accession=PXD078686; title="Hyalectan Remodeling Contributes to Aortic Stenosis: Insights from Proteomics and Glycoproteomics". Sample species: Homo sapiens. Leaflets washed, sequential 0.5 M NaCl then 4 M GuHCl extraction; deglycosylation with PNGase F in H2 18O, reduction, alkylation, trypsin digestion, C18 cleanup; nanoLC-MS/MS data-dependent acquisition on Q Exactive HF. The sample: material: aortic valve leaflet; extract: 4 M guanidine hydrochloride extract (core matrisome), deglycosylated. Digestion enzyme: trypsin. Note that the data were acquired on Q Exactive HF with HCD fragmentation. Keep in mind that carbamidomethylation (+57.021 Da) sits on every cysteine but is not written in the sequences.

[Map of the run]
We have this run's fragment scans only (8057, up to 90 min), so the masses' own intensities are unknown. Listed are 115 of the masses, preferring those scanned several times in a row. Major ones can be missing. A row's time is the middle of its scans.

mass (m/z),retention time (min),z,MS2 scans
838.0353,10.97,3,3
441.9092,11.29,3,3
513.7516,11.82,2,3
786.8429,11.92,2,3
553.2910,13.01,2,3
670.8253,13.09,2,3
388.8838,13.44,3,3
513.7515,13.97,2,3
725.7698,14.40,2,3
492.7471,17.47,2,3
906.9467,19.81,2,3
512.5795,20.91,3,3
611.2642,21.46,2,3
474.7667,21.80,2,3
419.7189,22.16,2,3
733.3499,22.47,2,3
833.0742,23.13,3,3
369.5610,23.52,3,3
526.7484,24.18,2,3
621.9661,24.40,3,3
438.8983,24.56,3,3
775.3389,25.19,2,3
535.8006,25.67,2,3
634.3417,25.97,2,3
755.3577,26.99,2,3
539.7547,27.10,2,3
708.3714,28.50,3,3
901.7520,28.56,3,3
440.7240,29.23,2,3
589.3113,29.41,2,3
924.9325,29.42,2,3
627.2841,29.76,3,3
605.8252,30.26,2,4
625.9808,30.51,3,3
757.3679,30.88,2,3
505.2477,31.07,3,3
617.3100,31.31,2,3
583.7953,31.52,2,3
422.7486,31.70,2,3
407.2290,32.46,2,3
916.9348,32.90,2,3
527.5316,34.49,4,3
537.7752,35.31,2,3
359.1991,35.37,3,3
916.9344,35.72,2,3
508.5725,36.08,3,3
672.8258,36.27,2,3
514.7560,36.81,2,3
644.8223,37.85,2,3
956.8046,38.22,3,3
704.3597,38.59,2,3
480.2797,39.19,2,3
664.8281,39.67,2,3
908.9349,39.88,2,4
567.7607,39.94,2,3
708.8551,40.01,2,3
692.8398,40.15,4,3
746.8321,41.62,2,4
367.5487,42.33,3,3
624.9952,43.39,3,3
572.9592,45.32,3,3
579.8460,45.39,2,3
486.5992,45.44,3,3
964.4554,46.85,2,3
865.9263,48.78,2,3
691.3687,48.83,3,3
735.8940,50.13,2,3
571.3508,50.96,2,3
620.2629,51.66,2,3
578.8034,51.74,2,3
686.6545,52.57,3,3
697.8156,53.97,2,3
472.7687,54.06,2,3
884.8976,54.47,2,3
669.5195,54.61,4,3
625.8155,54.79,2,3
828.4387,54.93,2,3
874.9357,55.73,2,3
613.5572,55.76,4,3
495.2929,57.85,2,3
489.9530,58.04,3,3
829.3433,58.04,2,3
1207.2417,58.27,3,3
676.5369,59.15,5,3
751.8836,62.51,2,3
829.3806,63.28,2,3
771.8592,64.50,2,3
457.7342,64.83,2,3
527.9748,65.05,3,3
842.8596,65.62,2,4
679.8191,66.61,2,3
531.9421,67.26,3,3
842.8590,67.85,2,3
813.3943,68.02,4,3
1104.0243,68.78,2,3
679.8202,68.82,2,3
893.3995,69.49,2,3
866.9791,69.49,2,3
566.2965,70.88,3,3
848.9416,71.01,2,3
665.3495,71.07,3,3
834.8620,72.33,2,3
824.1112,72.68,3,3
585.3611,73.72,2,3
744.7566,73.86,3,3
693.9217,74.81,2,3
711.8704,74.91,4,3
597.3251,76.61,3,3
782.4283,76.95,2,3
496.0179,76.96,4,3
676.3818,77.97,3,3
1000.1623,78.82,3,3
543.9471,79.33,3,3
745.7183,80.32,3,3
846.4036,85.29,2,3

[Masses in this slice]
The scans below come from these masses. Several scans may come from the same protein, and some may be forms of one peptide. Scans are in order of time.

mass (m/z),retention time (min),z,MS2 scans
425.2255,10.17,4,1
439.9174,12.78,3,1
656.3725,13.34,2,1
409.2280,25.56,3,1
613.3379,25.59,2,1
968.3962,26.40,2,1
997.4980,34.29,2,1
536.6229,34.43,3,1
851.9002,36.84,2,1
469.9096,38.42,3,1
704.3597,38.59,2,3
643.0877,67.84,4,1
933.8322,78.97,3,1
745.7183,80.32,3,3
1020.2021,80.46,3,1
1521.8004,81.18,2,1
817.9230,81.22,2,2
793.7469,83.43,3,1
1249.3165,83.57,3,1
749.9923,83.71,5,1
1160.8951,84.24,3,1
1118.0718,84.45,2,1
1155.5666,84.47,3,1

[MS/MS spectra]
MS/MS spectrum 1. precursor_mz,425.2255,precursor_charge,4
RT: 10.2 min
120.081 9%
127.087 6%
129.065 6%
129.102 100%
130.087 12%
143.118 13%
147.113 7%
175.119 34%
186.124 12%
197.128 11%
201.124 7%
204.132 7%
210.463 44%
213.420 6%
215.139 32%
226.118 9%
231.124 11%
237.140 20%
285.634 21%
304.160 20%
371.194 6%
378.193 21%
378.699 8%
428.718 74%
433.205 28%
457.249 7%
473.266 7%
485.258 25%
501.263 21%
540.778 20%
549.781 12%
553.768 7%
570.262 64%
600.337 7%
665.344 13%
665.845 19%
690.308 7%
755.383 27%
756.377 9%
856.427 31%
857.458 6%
Peak labels: y1 = 175.119 | y2 = 304.160 | y3 = 433.205 | y4 = 570.262 | y4^2+ = 285.634 | y6 = 755.383 | y6^2+ = 378.193 | y7 = 856.427 | y7^2+ = 428.718 | y8^2+ = 485.258 | y9^2+ = 549.781 | b5 = 501.263 | b6 = 600.337 | y9-18^2+ = 540.778 | GK internal = 186.124 | IT-18 internal = 197.128 | IT internal = 215.139 | DGVV internal = 371.194
First choice: TKDGVVEITGKHEER [very strong, 99%]

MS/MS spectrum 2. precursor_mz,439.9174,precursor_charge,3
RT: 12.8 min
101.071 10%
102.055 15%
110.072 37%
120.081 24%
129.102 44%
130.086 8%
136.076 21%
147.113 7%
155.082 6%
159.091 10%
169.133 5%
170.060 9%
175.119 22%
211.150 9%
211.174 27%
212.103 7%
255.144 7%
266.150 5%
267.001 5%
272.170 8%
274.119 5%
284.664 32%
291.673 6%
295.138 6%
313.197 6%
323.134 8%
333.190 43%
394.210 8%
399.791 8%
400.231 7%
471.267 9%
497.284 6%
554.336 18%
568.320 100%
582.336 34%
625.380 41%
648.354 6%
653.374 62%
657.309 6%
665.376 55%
Peak labels: y1 = 175.119 | y2 = 272.170 | y3 = 400.231 | y4 = 471.267 | y5 = 568.320 | y5^2+ = 284.664 | y6 = 665.376 | y6^2+ = 333.190 | b3 = 313.197 | b6 = 582.336 | b6^2+ = 291.673 | b7 = 653.374 | y2-17 = 255.144 | a7 = 625.380 | APP internal = 266.150 | PPAQ internal = 394.210 | immonium Q = 101.071
First choice: GRVPTAAPPAQPR [very strong, 99%]

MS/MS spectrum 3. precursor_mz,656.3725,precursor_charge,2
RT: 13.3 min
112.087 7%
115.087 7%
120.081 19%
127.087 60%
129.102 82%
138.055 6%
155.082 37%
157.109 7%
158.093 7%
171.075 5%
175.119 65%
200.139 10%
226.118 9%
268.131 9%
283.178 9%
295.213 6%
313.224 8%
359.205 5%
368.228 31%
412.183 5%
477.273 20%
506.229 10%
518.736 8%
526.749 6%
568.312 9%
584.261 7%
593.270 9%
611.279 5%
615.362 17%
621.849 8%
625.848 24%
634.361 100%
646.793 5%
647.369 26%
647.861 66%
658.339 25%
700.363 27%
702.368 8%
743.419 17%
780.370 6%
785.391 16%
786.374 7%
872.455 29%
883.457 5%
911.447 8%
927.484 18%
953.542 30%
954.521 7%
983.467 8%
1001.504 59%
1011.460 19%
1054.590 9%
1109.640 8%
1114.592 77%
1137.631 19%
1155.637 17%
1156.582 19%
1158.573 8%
Peak labels: y1 = 175.119 | y9 = 953.542 | y9^2+ = 477.273 | y10 = 1054.590 | y11 = 1155.637 | b3 = 359.205 | b9 = 927.484 | b11 = 1137.631 | y1-18 = 157.109 | y1-17 = 158.093 | y3-17 = 368.228 | p-18^2+ = 647.369 | p-17^2+ = 647.861 | immonium R-17 = 112.087
First choice: RTTPPTTATPIR [strong, 90%]

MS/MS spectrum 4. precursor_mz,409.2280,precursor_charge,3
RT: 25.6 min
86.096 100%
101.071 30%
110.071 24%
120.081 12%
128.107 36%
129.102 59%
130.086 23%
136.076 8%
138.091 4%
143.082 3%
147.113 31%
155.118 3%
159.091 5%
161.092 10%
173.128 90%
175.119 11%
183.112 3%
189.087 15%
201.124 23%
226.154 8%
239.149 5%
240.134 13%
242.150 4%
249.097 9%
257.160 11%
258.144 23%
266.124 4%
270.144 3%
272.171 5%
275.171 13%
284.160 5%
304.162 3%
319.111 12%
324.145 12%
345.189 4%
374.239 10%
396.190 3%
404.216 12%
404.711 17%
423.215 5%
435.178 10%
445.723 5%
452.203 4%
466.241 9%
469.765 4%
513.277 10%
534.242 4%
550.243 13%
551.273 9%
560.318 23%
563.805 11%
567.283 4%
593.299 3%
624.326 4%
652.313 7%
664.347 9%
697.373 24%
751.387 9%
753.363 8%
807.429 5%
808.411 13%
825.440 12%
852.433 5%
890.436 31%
Peak labels: y1 = 147.113 | y2 = 275.171 | y2^2+ = 138.091 | y3 = 374.239 | y4 = 560.318 | y5 = 697.373 | y6 = 825.440 | y7^2+ = 469.765 | y8^2+ = 513.277 | y9^2+ = 563.805 | b2 = 201.124 | b7 = 852.433 | y1-18 = 129.102 | y1-17 = 130.086 | y2-18 = 257.160 | y2-17 = 258.144 | y6-17 = 808.411 | y6-17^2+ = 404.711 | b2-18 = 183.112 | b3-18 = 270.144 | a2 = 173.128 | TS-28 internal = 161.092 | TS internal = 189.087 | IQ internal = 242.150 | QH internal = 266.124 | HW internal = 324.145 | HWV internal = 423.215 | QHW internal = 452.203 | SIQH internal = 466.241 | QHWV internal = 551.273 | immonium L/I = 86.096 | immonium Q = 101.071 | immonium H = 110.071 | immonium W = 159.091
First choice: VTSIQHWVQK [very strong, 99%]

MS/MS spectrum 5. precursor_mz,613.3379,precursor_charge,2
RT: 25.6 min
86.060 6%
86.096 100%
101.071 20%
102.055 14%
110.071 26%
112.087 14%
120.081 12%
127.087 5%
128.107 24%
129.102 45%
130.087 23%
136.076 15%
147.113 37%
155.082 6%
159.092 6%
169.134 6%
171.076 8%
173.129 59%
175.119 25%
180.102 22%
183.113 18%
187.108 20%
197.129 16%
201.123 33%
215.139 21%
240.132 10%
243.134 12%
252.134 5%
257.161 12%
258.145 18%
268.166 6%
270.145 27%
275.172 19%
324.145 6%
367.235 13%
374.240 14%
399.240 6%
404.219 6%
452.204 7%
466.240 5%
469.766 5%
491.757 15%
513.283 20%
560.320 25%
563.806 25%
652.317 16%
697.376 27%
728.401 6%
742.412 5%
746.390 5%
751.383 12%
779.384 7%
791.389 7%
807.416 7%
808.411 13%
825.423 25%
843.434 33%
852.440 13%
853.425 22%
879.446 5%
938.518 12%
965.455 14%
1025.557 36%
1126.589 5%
The same neutral mass as scan 4, at another charge and at about the same time. Recurring here: that scan's y2, y3, y4, y5, y6, y7^2+, y8^2+ and y9^2+.
Peak labels: y1 = 147.113 | y2 = 275.172 | y3 = 374.240 | y4 = 560.320 | y5 = 697.376 | y6 = 825.423 | y7 = 938.518 | y7^2+ = 469.766 | y8 = 1025.557 | y8^2+ = 513.283 | y9 = 1126.589 | y9^2+ = 563.806 | b2 = 201.123 | b7 = 852.440 | y1-18 = 129.102 | y1-17 = 130.087 | y2-18 = 257.161 | y2-17 = 258.145 | y6-17 = 808.411 | b2-18 = 183.113 | b3-18 = 270.145 | a2 = 173.129 | HW internal = 324.145 | QHW internal = 452.204 | SIQH internal = 466.240 | immonium L/I = 86.096 | immonium Q = 101.071 | immonium H = 110.071 | immonium W = 159.092
First choice: VTSIQHWVQK [very strong, 99%]

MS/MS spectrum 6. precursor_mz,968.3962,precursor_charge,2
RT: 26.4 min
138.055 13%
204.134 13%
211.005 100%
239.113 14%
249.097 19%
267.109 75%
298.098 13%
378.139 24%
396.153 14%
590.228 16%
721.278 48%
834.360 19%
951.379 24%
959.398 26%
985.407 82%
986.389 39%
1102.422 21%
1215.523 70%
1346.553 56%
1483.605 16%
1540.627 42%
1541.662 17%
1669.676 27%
Peak labels: y8 = 985.407 | b2 = 267.109 | b3 = 396.153 | b5 = 590.228 | b6 = 721.278 | b7 = 834.360 | b2-18 = 249.097 | b3-18 = 378.139 | a2 = 239.113
First choice: HEEGHMLN[Deamidated]CTCFGQGR via the M+2 peak [moderate, 70%]; HEEGHMLNCTCFGQGR via the M+3 peak [very weak, 10%]; HEEGHMLNCTCFGQ[Deamidated]GR via the M+2 peak [very weak, 5%]

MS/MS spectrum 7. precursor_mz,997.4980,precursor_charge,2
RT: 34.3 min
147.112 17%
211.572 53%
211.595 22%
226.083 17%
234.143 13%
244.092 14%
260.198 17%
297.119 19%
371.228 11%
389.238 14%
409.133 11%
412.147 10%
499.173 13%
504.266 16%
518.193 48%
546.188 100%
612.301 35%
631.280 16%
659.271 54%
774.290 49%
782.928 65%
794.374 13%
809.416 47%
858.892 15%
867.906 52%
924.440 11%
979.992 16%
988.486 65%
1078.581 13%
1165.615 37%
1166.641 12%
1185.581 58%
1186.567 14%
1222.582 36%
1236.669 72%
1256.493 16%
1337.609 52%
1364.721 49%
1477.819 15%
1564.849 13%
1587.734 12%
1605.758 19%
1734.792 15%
Peak labels: y1 = 147.112 | y2 = 260.198 | y3 = 389.238 | y4 = 504.266 | y7 = 809.416 | y9 = 1078.581 | y10 = 1165.615 | y11 = 1236.669 | y12 = 1364.721 | y13 = 1477.819 | y14 = 1564.849 | y14^2+ = 782.928 | b2 = 244.092 | b11 = 1185.581 | b15 = 1605.758 | b16 = 1734.792 | b16^2+ = 867.906 | b17^2+ = 924.440 | y3-18 = 371.228 | b2-18 = 226.083 | b3-18 = 297.119 | b4-18 = 412.147 | b5-18 = 499.173 | b15-18 = 1587.734 | b15-18^2+ = 794.374 | b16-18^2+ = 858.892 | p-18^2+ = 988.486
First choice: ENADSLQASLRPHADELK [very strong, 99%]

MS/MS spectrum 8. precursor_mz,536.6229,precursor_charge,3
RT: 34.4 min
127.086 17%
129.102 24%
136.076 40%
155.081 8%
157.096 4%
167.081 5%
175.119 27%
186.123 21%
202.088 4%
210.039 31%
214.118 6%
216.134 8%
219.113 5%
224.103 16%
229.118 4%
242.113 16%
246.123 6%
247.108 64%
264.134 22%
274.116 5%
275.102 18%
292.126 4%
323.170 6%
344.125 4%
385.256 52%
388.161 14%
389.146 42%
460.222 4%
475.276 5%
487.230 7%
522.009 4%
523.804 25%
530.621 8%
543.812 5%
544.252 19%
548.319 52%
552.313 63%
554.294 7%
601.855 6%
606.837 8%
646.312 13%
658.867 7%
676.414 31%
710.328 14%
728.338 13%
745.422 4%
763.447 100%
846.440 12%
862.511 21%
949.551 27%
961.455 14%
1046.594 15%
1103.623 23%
Peak labels: y1 = 175.119 | y3 = 385.256 | y4 = 548.319 | y5 = 676.414 | y6 = 763.447 | y7 = 862.511 | y8 = 949.551 | y8^2+ = 475.276 | y9 = 1046.594 | y9^2+ = 523.804 | y10 = 1103.623 | y10^2+ = 552.313 | y11^2+ = 601.855 | y12^2+ = 658.867 | b2 = 292.126 | y6-18 = 745.422 | b2-18 = 274.116 | b2-17 = 275.102 | b3-18 = 388.161 | b3-17 = 389.146 | b4-18 = 487.230 | b5-18 = 544.252 | b7-18 = 728.338 | a2 = 264.134 | p-18^3+ = 530.621 | GP-28 internal = 127.086 | VG-28 internal = 129.102 | GP internal = 155.081 | VG internal = 157.096 | NV-28 internal = 186.123 | NV internal = 214.118 | SK internal = 216.134 | GPS-18 internal = 224.103 | GPS internal = 242.113 | immonium Y = 136.076
First choice: QYNVGPSVSKYPLR [very strong, 99%]

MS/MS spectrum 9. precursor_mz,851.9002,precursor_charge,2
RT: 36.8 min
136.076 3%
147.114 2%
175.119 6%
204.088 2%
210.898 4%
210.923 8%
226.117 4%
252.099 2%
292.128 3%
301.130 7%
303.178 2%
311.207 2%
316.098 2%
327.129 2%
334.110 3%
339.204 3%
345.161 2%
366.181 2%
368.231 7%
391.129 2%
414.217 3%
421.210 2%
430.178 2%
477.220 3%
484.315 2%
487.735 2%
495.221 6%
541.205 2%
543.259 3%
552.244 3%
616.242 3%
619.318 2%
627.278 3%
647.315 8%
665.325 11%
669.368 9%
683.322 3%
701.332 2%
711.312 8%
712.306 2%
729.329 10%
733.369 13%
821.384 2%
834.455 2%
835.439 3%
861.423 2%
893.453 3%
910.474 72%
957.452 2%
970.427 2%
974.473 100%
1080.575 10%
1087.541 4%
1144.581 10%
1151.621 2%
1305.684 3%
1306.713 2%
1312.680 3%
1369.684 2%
Peak labels: y1 = 175.119 | y9 = 974.473 | y9^2+ = 487.735 | b8 = 729.329 | y9-17 = 957.452 | y10-18^2+ = 543.259 | b8-18 = 711.312 | a8 = 701.332 | AAAM internal = 345.161
First choice: [Acetyl]-AAAAAMAEQESARNGGR [weak, 60%]; something else [weak, 40%]

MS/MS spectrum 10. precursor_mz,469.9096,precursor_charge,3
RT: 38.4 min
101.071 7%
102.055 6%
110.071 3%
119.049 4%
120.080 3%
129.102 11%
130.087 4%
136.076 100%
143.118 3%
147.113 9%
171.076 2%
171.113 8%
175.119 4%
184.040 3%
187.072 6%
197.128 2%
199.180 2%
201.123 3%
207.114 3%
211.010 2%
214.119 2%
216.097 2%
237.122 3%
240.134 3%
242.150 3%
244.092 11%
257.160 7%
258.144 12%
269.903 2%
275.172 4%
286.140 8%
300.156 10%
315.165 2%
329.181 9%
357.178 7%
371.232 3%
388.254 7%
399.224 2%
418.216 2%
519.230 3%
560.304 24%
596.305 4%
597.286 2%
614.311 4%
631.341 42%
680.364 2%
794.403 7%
Peak labels: y1 = 147.113 | y2 = 275.172 | y3 = 388.254 | y5 = 560.304 | y6 = 631.341 | y7 = 794.403 | b2 = 171.113 | b3 = 300.156 | b4 = 399.224 | b6 = 614.311 | y1-18 = 129.102 | y1-17 = 130.087 | y2-18 = 257.160 | y2-17 = 258.144 | y3-17 = 371.232 | b6-18 = 596.305 | b6-17 = 597.286 | a2 = 143.118 | GE internal = 187.072 | VN internal = 214.119 | NT internal = 216.097 | LQ internal = 242.150 | AGD internal = 244.092 | GEV internal = 286.140 | VNT internal = 315.165 | DLQ internal = 357.178 | immonium Q = 101.071 | immonium E = 102.055 | immonium Y = 136.076
First choice: LGEVNTYAGDLQK [very strong, 99%]

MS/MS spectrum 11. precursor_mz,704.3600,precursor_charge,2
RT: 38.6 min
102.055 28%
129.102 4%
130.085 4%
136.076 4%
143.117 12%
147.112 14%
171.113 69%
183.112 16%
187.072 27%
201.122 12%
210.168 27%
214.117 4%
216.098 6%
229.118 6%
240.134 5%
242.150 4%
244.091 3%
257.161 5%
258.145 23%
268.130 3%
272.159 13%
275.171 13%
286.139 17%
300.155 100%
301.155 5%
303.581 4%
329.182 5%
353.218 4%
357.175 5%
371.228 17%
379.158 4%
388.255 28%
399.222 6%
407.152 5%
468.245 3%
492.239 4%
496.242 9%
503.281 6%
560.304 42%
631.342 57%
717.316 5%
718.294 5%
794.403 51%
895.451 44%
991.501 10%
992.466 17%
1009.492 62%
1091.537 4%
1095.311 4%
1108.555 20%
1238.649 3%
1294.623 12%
Same neutral mass as scan 10, at another charge and at about the same time. Shared peaks include scan 10's b3, b4, y1, y2, y3, y5, y6 and y7.
Peak labels: y1 = 147.112 | y2 = 275.171 | y3 = 388.255 | y4 = 503.281 | y5 = 560.304 | y6 = 631.342 | y7 = 794.403 | y8 = 895.451 | y9 = 1009.492 | y10 = 1108.555 | y12 = 1294.623 | b2 = 171.113 | b3 = 300.155 | b4 = 399.222 | y1-18 = 129.102 | y1-17 = 130.085 | y2-18 = 257.161 | y2-17 = 258.145 | y3-17 = 371.228 | y9-17 = 992.466 | y10-17 = 1091.537 | b5-17 = 496.242 | a2 = 143.117 | a3 = 272.159 | GE internal = 187.072 | EV-28 internal = 201.122 | VN internal = 214.117 | NT internal = 216.098 | EV internal = 229.118 | LQ internal = 242.150 | AGD internal = 244.091 | GEV-18 internal = 268.130 | GEV internal = 286.139 | DLQ internal = 357.175 | NTY internal = 379.158 | YAGD internal = 407.152 | immonium E = 102.055 | immonium Y = 136.076
First choice: LGEVNTYAGDLQK [very strong, 99%]

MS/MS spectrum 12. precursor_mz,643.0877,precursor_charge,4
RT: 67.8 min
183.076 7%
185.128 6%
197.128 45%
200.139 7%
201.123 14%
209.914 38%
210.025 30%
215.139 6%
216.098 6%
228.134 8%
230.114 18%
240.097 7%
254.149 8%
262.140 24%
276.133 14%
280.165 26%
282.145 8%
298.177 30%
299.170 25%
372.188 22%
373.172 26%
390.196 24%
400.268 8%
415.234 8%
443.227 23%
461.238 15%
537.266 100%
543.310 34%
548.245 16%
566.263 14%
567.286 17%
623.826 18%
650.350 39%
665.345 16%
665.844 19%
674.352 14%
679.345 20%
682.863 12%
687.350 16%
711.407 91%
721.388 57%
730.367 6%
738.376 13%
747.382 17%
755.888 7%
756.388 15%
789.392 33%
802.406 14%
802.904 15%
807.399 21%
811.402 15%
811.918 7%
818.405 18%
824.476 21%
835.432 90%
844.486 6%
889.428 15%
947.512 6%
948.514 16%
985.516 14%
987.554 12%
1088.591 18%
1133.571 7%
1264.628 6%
Peak labels: y2 = 262.140 | y3 = 390.196 | y4 = 537.266 | y5 = 650.350 | y6 = 721.388 | y7 = 835.432 | y8 = 948.514 | b6 = 679.345 | b7 = 807.399 | b13^2+ = 747.382 | y3-18 = 372.188 | y3-17 = 373.172 | y7-17 = 818.405 | b2-18 = 183.076 | b3-18 = 282.145 | b5-18 = 548.245 | b7-18 = 789.392 | b10-18^2+ = 567.286 | b11-18^2+ = 623.826 | b12-18^2+ = 674.352 | b13-18^2+ = 738.376 | b14-18^2+ = 802.406 | b14-17^2+ = 802.904 | AL internal = 185.128 | LT-18 internal = 197.128 | LN-28 internal = 200.139 | LT internal = 215.139 | LN internal = 228.134 | TQ internal = 230.114 | FQ internal = 276.133 | LNA internal = 299.170
First choice: EAVEHLQKSELTQQLNALFQDK [very strong, 99%]

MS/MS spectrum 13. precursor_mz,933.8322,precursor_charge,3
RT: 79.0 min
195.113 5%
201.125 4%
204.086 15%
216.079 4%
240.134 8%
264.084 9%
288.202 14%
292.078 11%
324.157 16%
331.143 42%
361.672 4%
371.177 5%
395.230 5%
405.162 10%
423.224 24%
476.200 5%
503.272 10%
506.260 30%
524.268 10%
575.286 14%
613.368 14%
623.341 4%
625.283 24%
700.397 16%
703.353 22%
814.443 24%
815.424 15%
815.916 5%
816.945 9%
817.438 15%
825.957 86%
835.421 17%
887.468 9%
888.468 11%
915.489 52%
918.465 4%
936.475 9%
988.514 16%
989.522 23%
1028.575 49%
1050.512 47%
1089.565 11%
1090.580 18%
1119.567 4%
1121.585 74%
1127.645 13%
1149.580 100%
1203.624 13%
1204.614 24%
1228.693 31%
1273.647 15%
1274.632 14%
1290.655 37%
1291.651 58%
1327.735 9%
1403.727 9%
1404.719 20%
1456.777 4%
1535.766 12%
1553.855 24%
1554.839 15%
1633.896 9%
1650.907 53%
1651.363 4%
Peak labels: y2 = 288.202 | y5 = 613.368 | y6 = 700.397 | y7 = 814.443 | y8 = 915.489 | y9 = 1028.575 | y10 = 1127.645 | y11 = 1228.693 | y14 = 1553.855 | y15 = 1650.907 | y15^2+ = 825.957 | b9^2+ = 524.268 | y15-17 = 1633.896 | y15-18^2+ = 816.945 | y15-17^2+ = 817.438 | PPE internal = 324.157 | VPPE internal = 423.224 | PPEVTV internal = 623.341
First choice: RSNYTPITNVPPEVTVLTNSPVELR via the M+3 peak [strong, 85%]; RSN[Deamidated]YTPITNVPPEVTVLTNSPVELR via the M+2 peak [very weak, 10%]; RSNYTPITN[Deamidated]VPPEVTVLTNSPVELR via the M+2 peak [very weak, 5%]

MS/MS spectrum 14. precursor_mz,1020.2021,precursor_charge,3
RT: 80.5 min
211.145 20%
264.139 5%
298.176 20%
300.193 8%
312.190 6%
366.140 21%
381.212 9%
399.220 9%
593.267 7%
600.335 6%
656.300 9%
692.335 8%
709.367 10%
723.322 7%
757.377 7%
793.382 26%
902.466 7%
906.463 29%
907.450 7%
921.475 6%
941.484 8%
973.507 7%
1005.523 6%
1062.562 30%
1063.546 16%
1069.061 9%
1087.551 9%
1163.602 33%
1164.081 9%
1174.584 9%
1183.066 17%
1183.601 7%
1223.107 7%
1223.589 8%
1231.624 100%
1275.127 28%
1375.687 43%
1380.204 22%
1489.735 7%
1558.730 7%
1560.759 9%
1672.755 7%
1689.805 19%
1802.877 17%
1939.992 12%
Peak labels: y4 = 593.267 | y5 = 692.335 | y6 = 793.382 | y7 = 906.463 | y8 = 1005.523 | y9 = 1062.562 | y10 = 1163.602 | y12 = 1375.687 | y13 = 1489.735 | y14 = 1560.759 | y15 = 1689.805 | y16 = 1802.877 | y22^2+ = 1231.624 | y23^2+ = 1275.127 | y25^2+ = 1380.204 | b3 = 300.193 | y15-17 = 1672.755 | y21-17^2+ = 1174.584 | y22-17^2+ = 1223.107 | PL internal = 211.145 | VTP internal = 298.176 | TPL internal = 312.190 | TPLS internal = 399.220
First choice: VVTPLSPPTNLHLEANPDTGVLTVSW[Oxidation]ER [moderate, 70%]; something else [very weak, 30%]

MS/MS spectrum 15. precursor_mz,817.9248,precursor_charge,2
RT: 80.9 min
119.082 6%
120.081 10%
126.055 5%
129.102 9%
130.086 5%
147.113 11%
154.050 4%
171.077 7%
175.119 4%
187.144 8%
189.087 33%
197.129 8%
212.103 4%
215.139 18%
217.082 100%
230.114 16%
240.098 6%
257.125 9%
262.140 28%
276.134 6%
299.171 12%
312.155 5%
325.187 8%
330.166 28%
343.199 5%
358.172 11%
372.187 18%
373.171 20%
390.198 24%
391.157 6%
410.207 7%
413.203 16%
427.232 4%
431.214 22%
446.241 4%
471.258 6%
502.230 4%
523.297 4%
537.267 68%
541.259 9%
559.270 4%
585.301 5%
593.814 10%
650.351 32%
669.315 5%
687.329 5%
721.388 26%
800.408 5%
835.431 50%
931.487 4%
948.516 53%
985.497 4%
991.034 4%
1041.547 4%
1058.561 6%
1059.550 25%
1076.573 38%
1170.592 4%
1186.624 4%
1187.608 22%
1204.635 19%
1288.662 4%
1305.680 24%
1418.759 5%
Compared with scan 12, this peptide measures about 934.49 Da lighter. Shared peaks include scan 12's y2, y3, y4, y5, y6, y7 and y8.
Peak labels: y1 = 147.113 | y2 = 262.140 | y3 = 390.198 | y4 = 537.267 | y5 = 650.351 | y6 = 721.388 | y7 = 835.431 | y8 = 948.516 | y9 = 1076.573 | y10 = 1204.635 | y11 = 1305.680 | y12 = 1418.759 | b2 = 217.082 | b3 = 330.166 | b4 = 431.214 | b5 = 559.270 | b6 = 687.329 | b7 = 800.408 | b9 = 985.497 | y1-18 = 129.102 | y1-17 = 130.086 | y3-18 = 372.187 | y3-17 = 373.171 | y8-17 = 931.487 | y9-18 = 1058.561 | y9-17 = 1059.550 | y10-18 = 1186.624 | y10-17 = 1187.608 | y10-18^2+ = 593.814 | y11-17 = 1288.662 | b3-18 = 312.155 | b4-18 = 413.203 | b5-18 = 541.259 | b6-18 = 669.315 | a2 = 189.087 | LT-28 internal = 187.144 | LT-18 internal = 197.129 | TQ-18 internal = 212.103 | LT internal = 215.139 | TQ internal = 230.114 | QQ internal = 257.125 | FQ internal = 276.134 | LNA internal = 299.171 | LTQ-18 internal = 325.187 | LTQ internal = 343.199 | TQQ internal = 358.172 | QLNA internal = 427.232 | NALF internal = 446.241 | LTQQ internal = 471.258 | immonium F = 120.081
First choice: SELTQQLNALFQDK [very strong, 99%]

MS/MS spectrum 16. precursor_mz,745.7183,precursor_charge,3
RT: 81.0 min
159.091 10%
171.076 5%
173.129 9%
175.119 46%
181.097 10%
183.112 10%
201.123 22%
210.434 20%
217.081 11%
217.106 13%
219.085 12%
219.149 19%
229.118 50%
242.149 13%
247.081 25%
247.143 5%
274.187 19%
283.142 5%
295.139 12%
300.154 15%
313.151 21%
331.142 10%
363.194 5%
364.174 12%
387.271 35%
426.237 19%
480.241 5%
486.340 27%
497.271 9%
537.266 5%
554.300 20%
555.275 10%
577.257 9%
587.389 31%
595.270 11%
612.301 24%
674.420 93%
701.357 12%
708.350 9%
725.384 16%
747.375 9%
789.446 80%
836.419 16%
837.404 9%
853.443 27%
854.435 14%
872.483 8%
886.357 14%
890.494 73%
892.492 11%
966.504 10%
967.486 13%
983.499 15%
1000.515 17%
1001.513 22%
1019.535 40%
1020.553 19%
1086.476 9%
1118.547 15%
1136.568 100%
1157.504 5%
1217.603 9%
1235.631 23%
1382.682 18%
Peak labels: y1 = 175.119 | y2 = 274.187 | y3 = 387.271 | y4 = 486.340 | y5 = 587.389 | y6 = 674.420 | y7 = 789.446 | y8 = 890.494 | y9 = 1019.535 | b2 = 229.118 | b3 = 300.154 | b6 = 612.301 | b7 = 725.384 | b8 = 853.443 | b9 = 1000.515 | y8-18 = 872.483 | b5-18 = 480.241 | b6-17 = 595.270 | b7-17 = 708.350 | b8-17 = 836.419 | a2 = 201.123 | TD internal = 217.081 | FV-28 internal = 219.149 | LQ internal = 242.149 | FV internal = 247.143 | PTN-18 internal = 295.139 | PTN internal = 313.151 | PTNL internal = 426.237 | PTNLQF internal = 701.357 | b9 isotope = 1001.513
First choice: LDAPTNLQFVN[Deamidated]ETDSTVLVR via the M+2 peak [moderate, 80%]; LDAPTNLQFVNETDSTVLVR via the M+3 peak [very weak, 10%]

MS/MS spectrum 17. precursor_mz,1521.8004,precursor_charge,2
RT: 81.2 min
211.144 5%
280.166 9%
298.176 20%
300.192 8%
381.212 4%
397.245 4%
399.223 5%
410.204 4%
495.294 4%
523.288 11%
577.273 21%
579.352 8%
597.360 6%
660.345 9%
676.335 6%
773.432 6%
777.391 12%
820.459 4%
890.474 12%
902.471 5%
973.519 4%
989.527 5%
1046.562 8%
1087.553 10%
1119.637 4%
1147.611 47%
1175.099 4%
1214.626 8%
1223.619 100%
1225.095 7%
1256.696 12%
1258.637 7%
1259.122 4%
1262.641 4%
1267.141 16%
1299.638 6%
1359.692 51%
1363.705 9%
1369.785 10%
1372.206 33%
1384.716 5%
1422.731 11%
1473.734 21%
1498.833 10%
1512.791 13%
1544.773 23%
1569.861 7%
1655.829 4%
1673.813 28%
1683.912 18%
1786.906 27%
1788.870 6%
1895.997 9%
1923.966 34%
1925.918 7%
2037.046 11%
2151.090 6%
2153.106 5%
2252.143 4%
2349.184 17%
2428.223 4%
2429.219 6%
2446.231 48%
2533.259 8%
Peak labels: y4 = 577.273 | y5 = 676.335 | y6 = 777.391 | y7 = 890.474 | y9 = 1046.562 | y10 = 1147.611 | y11 = 1262.641 | y12 = 1359.692 | y13 = 1473.734 | y14 = 1544.773 | y15 = 1673.813 | y16 = 1786.906 | y17 = 1923.966 | y18 = 2037.046 | y19 = 2151.090 | y20 = 2252.143 | y21 = 2349.184 | y21^2+ = 1175.099 | y22 = 2446.231 | y22^2+ = 1223.619 | y23 = 2533.259 | y23^2+ = 1267.141 | y25^2+ = 1372.206 | y26^2+ = 1422.731 | b3 = 300.192 | b4 = 397.245 | b6 = 597.360 | b11 = 1119.637 | b12 = 1256.696 | b13 = 1369.785 | b14 = 1498.833 | b15 = 1569.861 | b16 = 1683.912 | b18 = 1895.997 | b21 = 2153.106 | y22-18 = 2428.223 | y22-17 = 2429.219 | y22-18^2+ = 1214.626 | y23-17^2+ = 1258.637 | y25-17^2+ = 1363.705 | b6-18 = 579.352 | p-18^2+ = 1512.791 | PL internal = 211.144 | VTP-18 internal = 280.166 | VTP internal = 298.176 | TPLS internal = 399.223 | PPTN internal = 410.204 | PPTNL internal = 523.288 | PPTNLH internal = 660.345
First choice: VVTPLSPPTNLHLEANPDTGVLTVSWER [very strong, 99%]

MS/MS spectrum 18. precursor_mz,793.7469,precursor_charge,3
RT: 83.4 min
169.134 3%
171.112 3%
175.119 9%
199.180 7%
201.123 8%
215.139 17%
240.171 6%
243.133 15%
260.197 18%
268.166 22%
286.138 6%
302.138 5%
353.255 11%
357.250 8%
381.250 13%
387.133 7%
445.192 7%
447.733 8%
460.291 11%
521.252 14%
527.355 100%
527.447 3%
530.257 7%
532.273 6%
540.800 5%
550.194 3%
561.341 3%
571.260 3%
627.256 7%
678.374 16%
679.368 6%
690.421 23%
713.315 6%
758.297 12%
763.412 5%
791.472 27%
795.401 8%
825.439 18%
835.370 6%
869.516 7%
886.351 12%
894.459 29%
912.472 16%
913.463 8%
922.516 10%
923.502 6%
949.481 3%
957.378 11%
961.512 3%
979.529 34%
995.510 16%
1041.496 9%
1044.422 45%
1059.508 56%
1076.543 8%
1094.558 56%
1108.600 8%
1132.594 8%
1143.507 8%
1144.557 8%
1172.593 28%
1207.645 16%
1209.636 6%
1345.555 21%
Peak labels: y2 = 260.197 | y5 = 527.355 | y6 = 690.421 | y7 = 791.472 | y8 = 922.516 | y9 = 979.529 | y10 = 1094.558 | y11 = 1207.645 | b4 = 460.291 | b5 = 561.341 | b19^2+ = 1059.508 | y9-18 = 961.512 | y10-18 = 1076.543 | GI internal = 171.112 | IT internal = 215.139 | PGI internal = 268.166 | IDG internal = 286.138 | PGII internal = 381.250
First choice: KAFITN[Deamidated]FSM[Oxidation]IIDGMTYPGIIK via the M+2 peak [moderate, 75%]; KAFITNFSM[Oxidation]IIDGMTYPGIIK via the M+3 peak [very weak, 15%]

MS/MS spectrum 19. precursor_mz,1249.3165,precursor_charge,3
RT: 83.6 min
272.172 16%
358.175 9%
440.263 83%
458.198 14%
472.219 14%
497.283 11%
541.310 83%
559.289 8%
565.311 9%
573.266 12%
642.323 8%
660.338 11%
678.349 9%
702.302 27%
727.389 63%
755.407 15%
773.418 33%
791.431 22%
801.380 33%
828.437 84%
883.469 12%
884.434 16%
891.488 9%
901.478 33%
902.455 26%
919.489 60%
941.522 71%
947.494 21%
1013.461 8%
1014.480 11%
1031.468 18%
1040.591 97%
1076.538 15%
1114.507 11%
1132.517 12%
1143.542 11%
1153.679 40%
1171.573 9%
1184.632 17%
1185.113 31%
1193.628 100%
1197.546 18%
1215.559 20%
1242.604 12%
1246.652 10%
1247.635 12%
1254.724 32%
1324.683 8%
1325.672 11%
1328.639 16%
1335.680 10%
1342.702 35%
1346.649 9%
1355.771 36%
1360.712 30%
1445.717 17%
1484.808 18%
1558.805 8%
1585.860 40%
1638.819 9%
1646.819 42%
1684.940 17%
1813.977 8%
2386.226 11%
Peak labels: y2 = 272.172 | y4 = 440.263 | y5 = 541.310 | y6 = 727.389 | y7 = 828.437 | y8 = 941.522 | y9 = 1040.591 | y10 = 1153.679 | y11 = 1254.724 | y12 = 1355.771 | y13 = 1484.808 | y14 = 1585.860 | y15 = 1684.940 | y16 = 1813.977 | y21 = 2386.226 | y21^2+ = 1193.628 | b7 = 678.349 | b8 = 791.431 | b9 = 919.489 | b13 = 1247.635 | b14 = 1360.712 | y21-17^2+ = 1185.113 | b6-18 = 559.289 | b7-18 = 660.338 | b8-18 = 773.418 | b9-18 = 901.478 | b14-18 = 1342.702 | PPY internal = 358.175 | PPYN internal = 472.219 | PPYNT internal = 573.266
First choice: ATGVFTTLQPGSSIPPYNTEVTETTIVITWTPAPR [very strong, 99%]

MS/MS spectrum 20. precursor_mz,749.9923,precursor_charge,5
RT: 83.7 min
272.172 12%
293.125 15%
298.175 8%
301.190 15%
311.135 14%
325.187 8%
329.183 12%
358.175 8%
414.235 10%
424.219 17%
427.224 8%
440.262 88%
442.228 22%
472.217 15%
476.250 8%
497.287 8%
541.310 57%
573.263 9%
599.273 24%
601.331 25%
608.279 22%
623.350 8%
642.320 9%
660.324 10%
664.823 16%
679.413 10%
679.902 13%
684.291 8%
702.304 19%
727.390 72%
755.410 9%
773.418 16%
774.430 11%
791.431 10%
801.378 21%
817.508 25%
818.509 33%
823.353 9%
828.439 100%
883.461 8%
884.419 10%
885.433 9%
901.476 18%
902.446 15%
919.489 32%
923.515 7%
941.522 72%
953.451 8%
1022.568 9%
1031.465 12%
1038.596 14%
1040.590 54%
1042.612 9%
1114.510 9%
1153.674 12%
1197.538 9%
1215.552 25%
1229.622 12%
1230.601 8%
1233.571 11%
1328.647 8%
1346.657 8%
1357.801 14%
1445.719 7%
The same neutral mass as scan 19, at another charge and at about the same time. Recurring here: that scan's y2, y4, y5, y6, y7, y8, y9 and y10.
Peak labels: y2 = 272.172 | y4 = 440.262 | y5 = 541.310 | y6 = 727.390 | y7 = 828.439 | y8 = 941.522 | y9 = 1040.590 | y10 = 1153.674 | b4 = 329.183 | b5 = 476.250 | b8 = 791.431 | b9 = 919.489 | y8-18 = 923.515 | b8-18 = 773.418 | b9-18 = 901.476 | b13-18 = 1229.622 | b13-17 = 1230.601 | a4 = 301.190 | SIP internal = 298.175 | PPY internal = 358.175 | PGSSI internal = 442.228 | PPYN internal = 472.217
First choice: ATGVFTTLQPGSSIPPYNTEVTETTIVITWTPAPR [strong, 90%]

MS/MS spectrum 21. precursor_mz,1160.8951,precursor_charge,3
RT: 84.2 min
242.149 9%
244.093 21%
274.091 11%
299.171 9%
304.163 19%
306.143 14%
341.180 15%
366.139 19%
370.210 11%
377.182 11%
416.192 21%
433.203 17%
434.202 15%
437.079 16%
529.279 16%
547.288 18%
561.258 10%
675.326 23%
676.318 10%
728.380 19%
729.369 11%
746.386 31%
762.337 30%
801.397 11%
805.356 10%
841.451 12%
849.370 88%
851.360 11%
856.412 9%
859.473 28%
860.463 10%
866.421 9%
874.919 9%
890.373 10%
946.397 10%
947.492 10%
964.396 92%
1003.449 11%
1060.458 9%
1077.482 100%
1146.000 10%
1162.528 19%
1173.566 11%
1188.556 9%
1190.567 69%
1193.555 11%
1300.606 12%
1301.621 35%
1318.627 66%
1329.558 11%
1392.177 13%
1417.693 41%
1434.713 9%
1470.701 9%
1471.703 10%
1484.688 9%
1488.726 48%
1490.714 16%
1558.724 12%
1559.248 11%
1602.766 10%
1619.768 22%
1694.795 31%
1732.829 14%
Peak labels: y2 = 304.163 | y3 = 433.203 | y4 = 561.258 | y6 = 762.337 | y7 = 849.370 | y8 = 964.396 | y9 = 1077.482 | y10 = 1190.567 | y11 = 1318.627 | y12 = 1417.693 | y13 = 1488.726 | y14 = 1619.768 | b3 = 306.143 | b4 = 377.182 | b5 = 434.202 | b6 = 547.288 | b8 = 746.386 | b9 = 859.473 | y8-18 = 946.397 | y9-17 = 1060.458 | y11-18 = 1300.606 | y13-18 = 1470.701 | y13-17 = 1471.703 | b5-18 = 416.192 | b6-18 = 529.279 | b8-18 = 728.380 | b9-18 = 841.451 | IQ internal = 242.149 | GIQ internal = 299.171 | AGIQ internal = 370.210
First choice: SFAAGIQALGGTNINDAM[Oxidation]LMAVQLLDSSNQEER [very strong, 98%]

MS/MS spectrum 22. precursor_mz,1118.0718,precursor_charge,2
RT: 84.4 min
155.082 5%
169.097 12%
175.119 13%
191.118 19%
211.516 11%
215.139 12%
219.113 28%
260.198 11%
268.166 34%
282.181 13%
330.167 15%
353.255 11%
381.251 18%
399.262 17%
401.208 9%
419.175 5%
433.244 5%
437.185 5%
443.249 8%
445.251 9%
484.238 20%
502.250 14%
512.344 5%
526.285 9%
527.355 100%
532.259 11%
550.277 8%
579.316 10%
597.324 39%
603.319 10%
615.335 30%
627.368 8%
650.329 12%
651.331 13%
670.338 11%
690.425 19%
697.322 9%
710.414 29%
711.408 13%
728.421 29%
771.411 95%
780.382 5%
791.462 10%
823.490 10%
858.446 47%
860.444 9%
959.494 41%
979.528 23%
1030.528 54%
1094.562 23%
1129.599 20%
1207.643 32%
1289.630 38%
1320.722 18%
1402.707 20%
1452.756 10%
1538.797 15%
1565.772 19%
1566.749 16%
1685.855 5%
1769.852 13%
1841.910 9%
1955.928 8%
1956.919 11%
Peak labels: y2 = 260.198 | y5 = 527.355 | y6 = 690.425 | y7 = 791.462 | y9 = 979.528 | y10 = 1094.562 | y11 = 1207.643 | y12 = 1320.722 | y14 = 1538.797 | y15 = 1685.855 | b2 = 219.113 | b4 = 433.244 | b18-18 = 1955.928 | b18-17 = 1956.919 | a2 = 191.118 | PGI internal = 268.166 | ITN[Deamidated] internal = 330.167 | PGII internal = 381.251 | SMII internal = 445.251
First choice: AFITN[Deamidated]FSMIIDGMTYPGIIK via the M+2 peak [moderate, 75%]; AFITNFSMIIDGMTYPGIIK via the M+3 peak [very weak, 15%]

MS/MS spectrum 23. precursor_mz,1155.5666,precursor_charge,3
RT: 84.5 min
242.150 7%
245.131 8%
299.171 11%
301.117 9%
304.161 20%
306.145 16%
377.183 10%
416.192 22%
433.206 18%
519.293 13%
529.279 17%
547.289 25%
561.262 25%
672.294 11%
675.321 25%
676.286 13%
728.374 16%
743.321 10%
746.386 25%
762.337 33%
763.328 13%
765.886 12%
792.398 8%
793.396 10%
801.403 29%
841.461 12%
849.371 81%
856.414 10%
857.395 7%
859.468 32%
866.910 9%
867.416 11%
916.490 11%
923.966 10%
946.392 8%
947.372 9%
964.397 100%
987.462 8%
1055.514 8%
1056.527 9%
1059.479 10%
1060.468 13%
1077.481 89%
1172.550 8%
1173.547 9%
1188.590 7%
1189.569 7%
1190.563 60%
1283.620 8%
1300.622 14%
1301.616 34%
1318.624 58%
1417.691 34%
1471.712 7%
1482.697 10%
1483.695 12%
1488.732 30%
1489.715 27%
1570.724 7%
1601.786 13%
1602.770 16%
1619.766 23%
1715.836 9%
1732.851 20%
Compared with scan 21, the neutral mass is about 15.99 Da lighter. Recurring here: scan 21's y7, y8, y9, y10, y11, y12, y13 and y14.
Peak labels: y2 = 304.161 | y3 = 433.206 | y4 = 561.262 | y6 = 762.337 | y7 = 849.371 | y8 = 964.397 | y9 = 1077.481 | y10 = 1190.563 | y11 = 1318.624 | y12 = 1417.691 | y13 = 1488.732 | y14 = 1619.766 | b3 = 306.145 | b4 = 377.183 | b6 = 547.289 | b8 = 746.386 | b9 = 859.468 | b10 = 916.490 | b13 = 1188.590 | b17 = 1601.786 | b18 = 1732.851 | y8-18 = 946.392 | y8-17 = 947.372 | y9-18 = 1059.479 | y10-18 = 1172.550 | y10-17 = 1173.547 | y11-18 = 1300.622 | y13-17 = 1471.712 | b5-18 = 416.192 | b6-18 = 529.279 | b8-18 = 728.374 | b9-18 = 841.461 | a6 = 519.293 | IQ internal = 242.150 | ML internal = 245.131 | GIQ internal = 299.171 | NDA internal = 301.117
First choice: SFAAGIQALGGTNINDAMLMAVQLLDSSNQEER [very strong, 99%]

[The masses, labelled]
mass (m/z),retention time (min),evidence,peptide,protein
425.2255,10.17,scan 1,TKDGVVEITGKHEER,HSPB1
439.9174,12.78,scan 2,GRVPTAAPPAQPR,MGAT1
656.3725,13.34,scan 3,RTTPPTTATPIR,FN1
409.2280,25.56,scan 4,VTSIQHWVQK,HPR
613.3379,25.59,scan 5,VTSIQHWVQK,HPR
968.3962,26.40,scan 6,HEEGHMLN[Deamidated]CTCFGQGR via the M+2 peak (uncertain),FN1
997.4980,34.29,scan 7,ENADSLQASLRPHADELK,APOA4
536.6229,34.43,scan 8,QYNVGPSVSKYPLR,FN1
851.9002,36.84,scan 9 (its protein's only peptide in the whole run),[Acetyl]-AAAAAMAEQESARNGGR (uncertain),"GET4, if the peptide is right (rests on one peptide)"
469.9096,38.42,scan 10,LGEVNTYAGDLQK,APOA4
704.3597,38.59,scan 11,LGEVNTYAGDLQK,APOA4
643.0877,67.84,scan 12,EAVEHLQKSELTQQLNALFQDK,APOA4
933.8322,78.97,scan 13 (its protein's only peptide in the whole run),RSNYTPITNVPPEVTVLTNSPVELR via the M+3 peak,HLA-DRA (rests on one peptide)
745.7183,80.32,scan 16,LDAPTNLQFVN[Deamidated]ETDSTVLVR via the M+2 peak (uncertain),FN1
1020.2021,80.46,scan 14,VVTPLSPPTNLHLEANPDTGVLTVSW[Oxidation]ER (uncertain),"FN1, if the peptide is right"
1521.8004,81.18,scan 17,VVTPLSPPTNLHLEANPDTGVLTVSWER,FN1
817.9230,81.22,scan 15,SELTQQLNALFQDK,APOA4
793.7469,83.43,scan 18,KAFITN[Deamidated]FSM[Oxidation]IIDGMTYPGIIK via the M+2 peak (uncertain),ITIH4
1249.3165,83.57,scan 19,ATGVFTTLQPGSSIPPYNTEVTETTIVITWTPAPR,FN1
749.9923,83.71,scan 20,ATGVFTTLQPGSSIPPYNTEVTETTIVITWTPAPR,FN1
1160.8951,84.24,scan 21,SFAAGIQALGGTNINDAM[Oxidation]LMAVQLLDSSNQEER,ITIH4
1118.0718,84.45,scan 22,AFITN[Deamidated]FSMIIDGMTYPGIIK via the M+2 peak (uncertain),ITIH4
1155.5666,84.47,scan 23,SFAAGIQALGGTNINDAMLMAVQLLDSSNQEER,ITIH4

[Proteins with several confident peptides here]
- Scans 3, 6, 8, 16, 17, 19 and 20: 6 peptides of Fibronectin (FN1, P02751). These scans cover residues 535-550, 997-1016, 1041-1054, 1078-1112, 1170-1197 and 2150-2161 of its 2477 residues. Scan 14 may belong here too.
- Scans 7, 10, 11, 12 and 15: 4 peptides of Apolipoprotein A-IV (APOA4, P06727). These scans cover residues 44-78 and 170-187 of its 396 residues.
- Scans 18, 21, 22 and 23: 3 peptides of Inter-alpha-trypsin inhibitor heavy chain H4 (ITIH4, Q14624). These scans cover residues 76-96 and 339-371 of its 930 residues.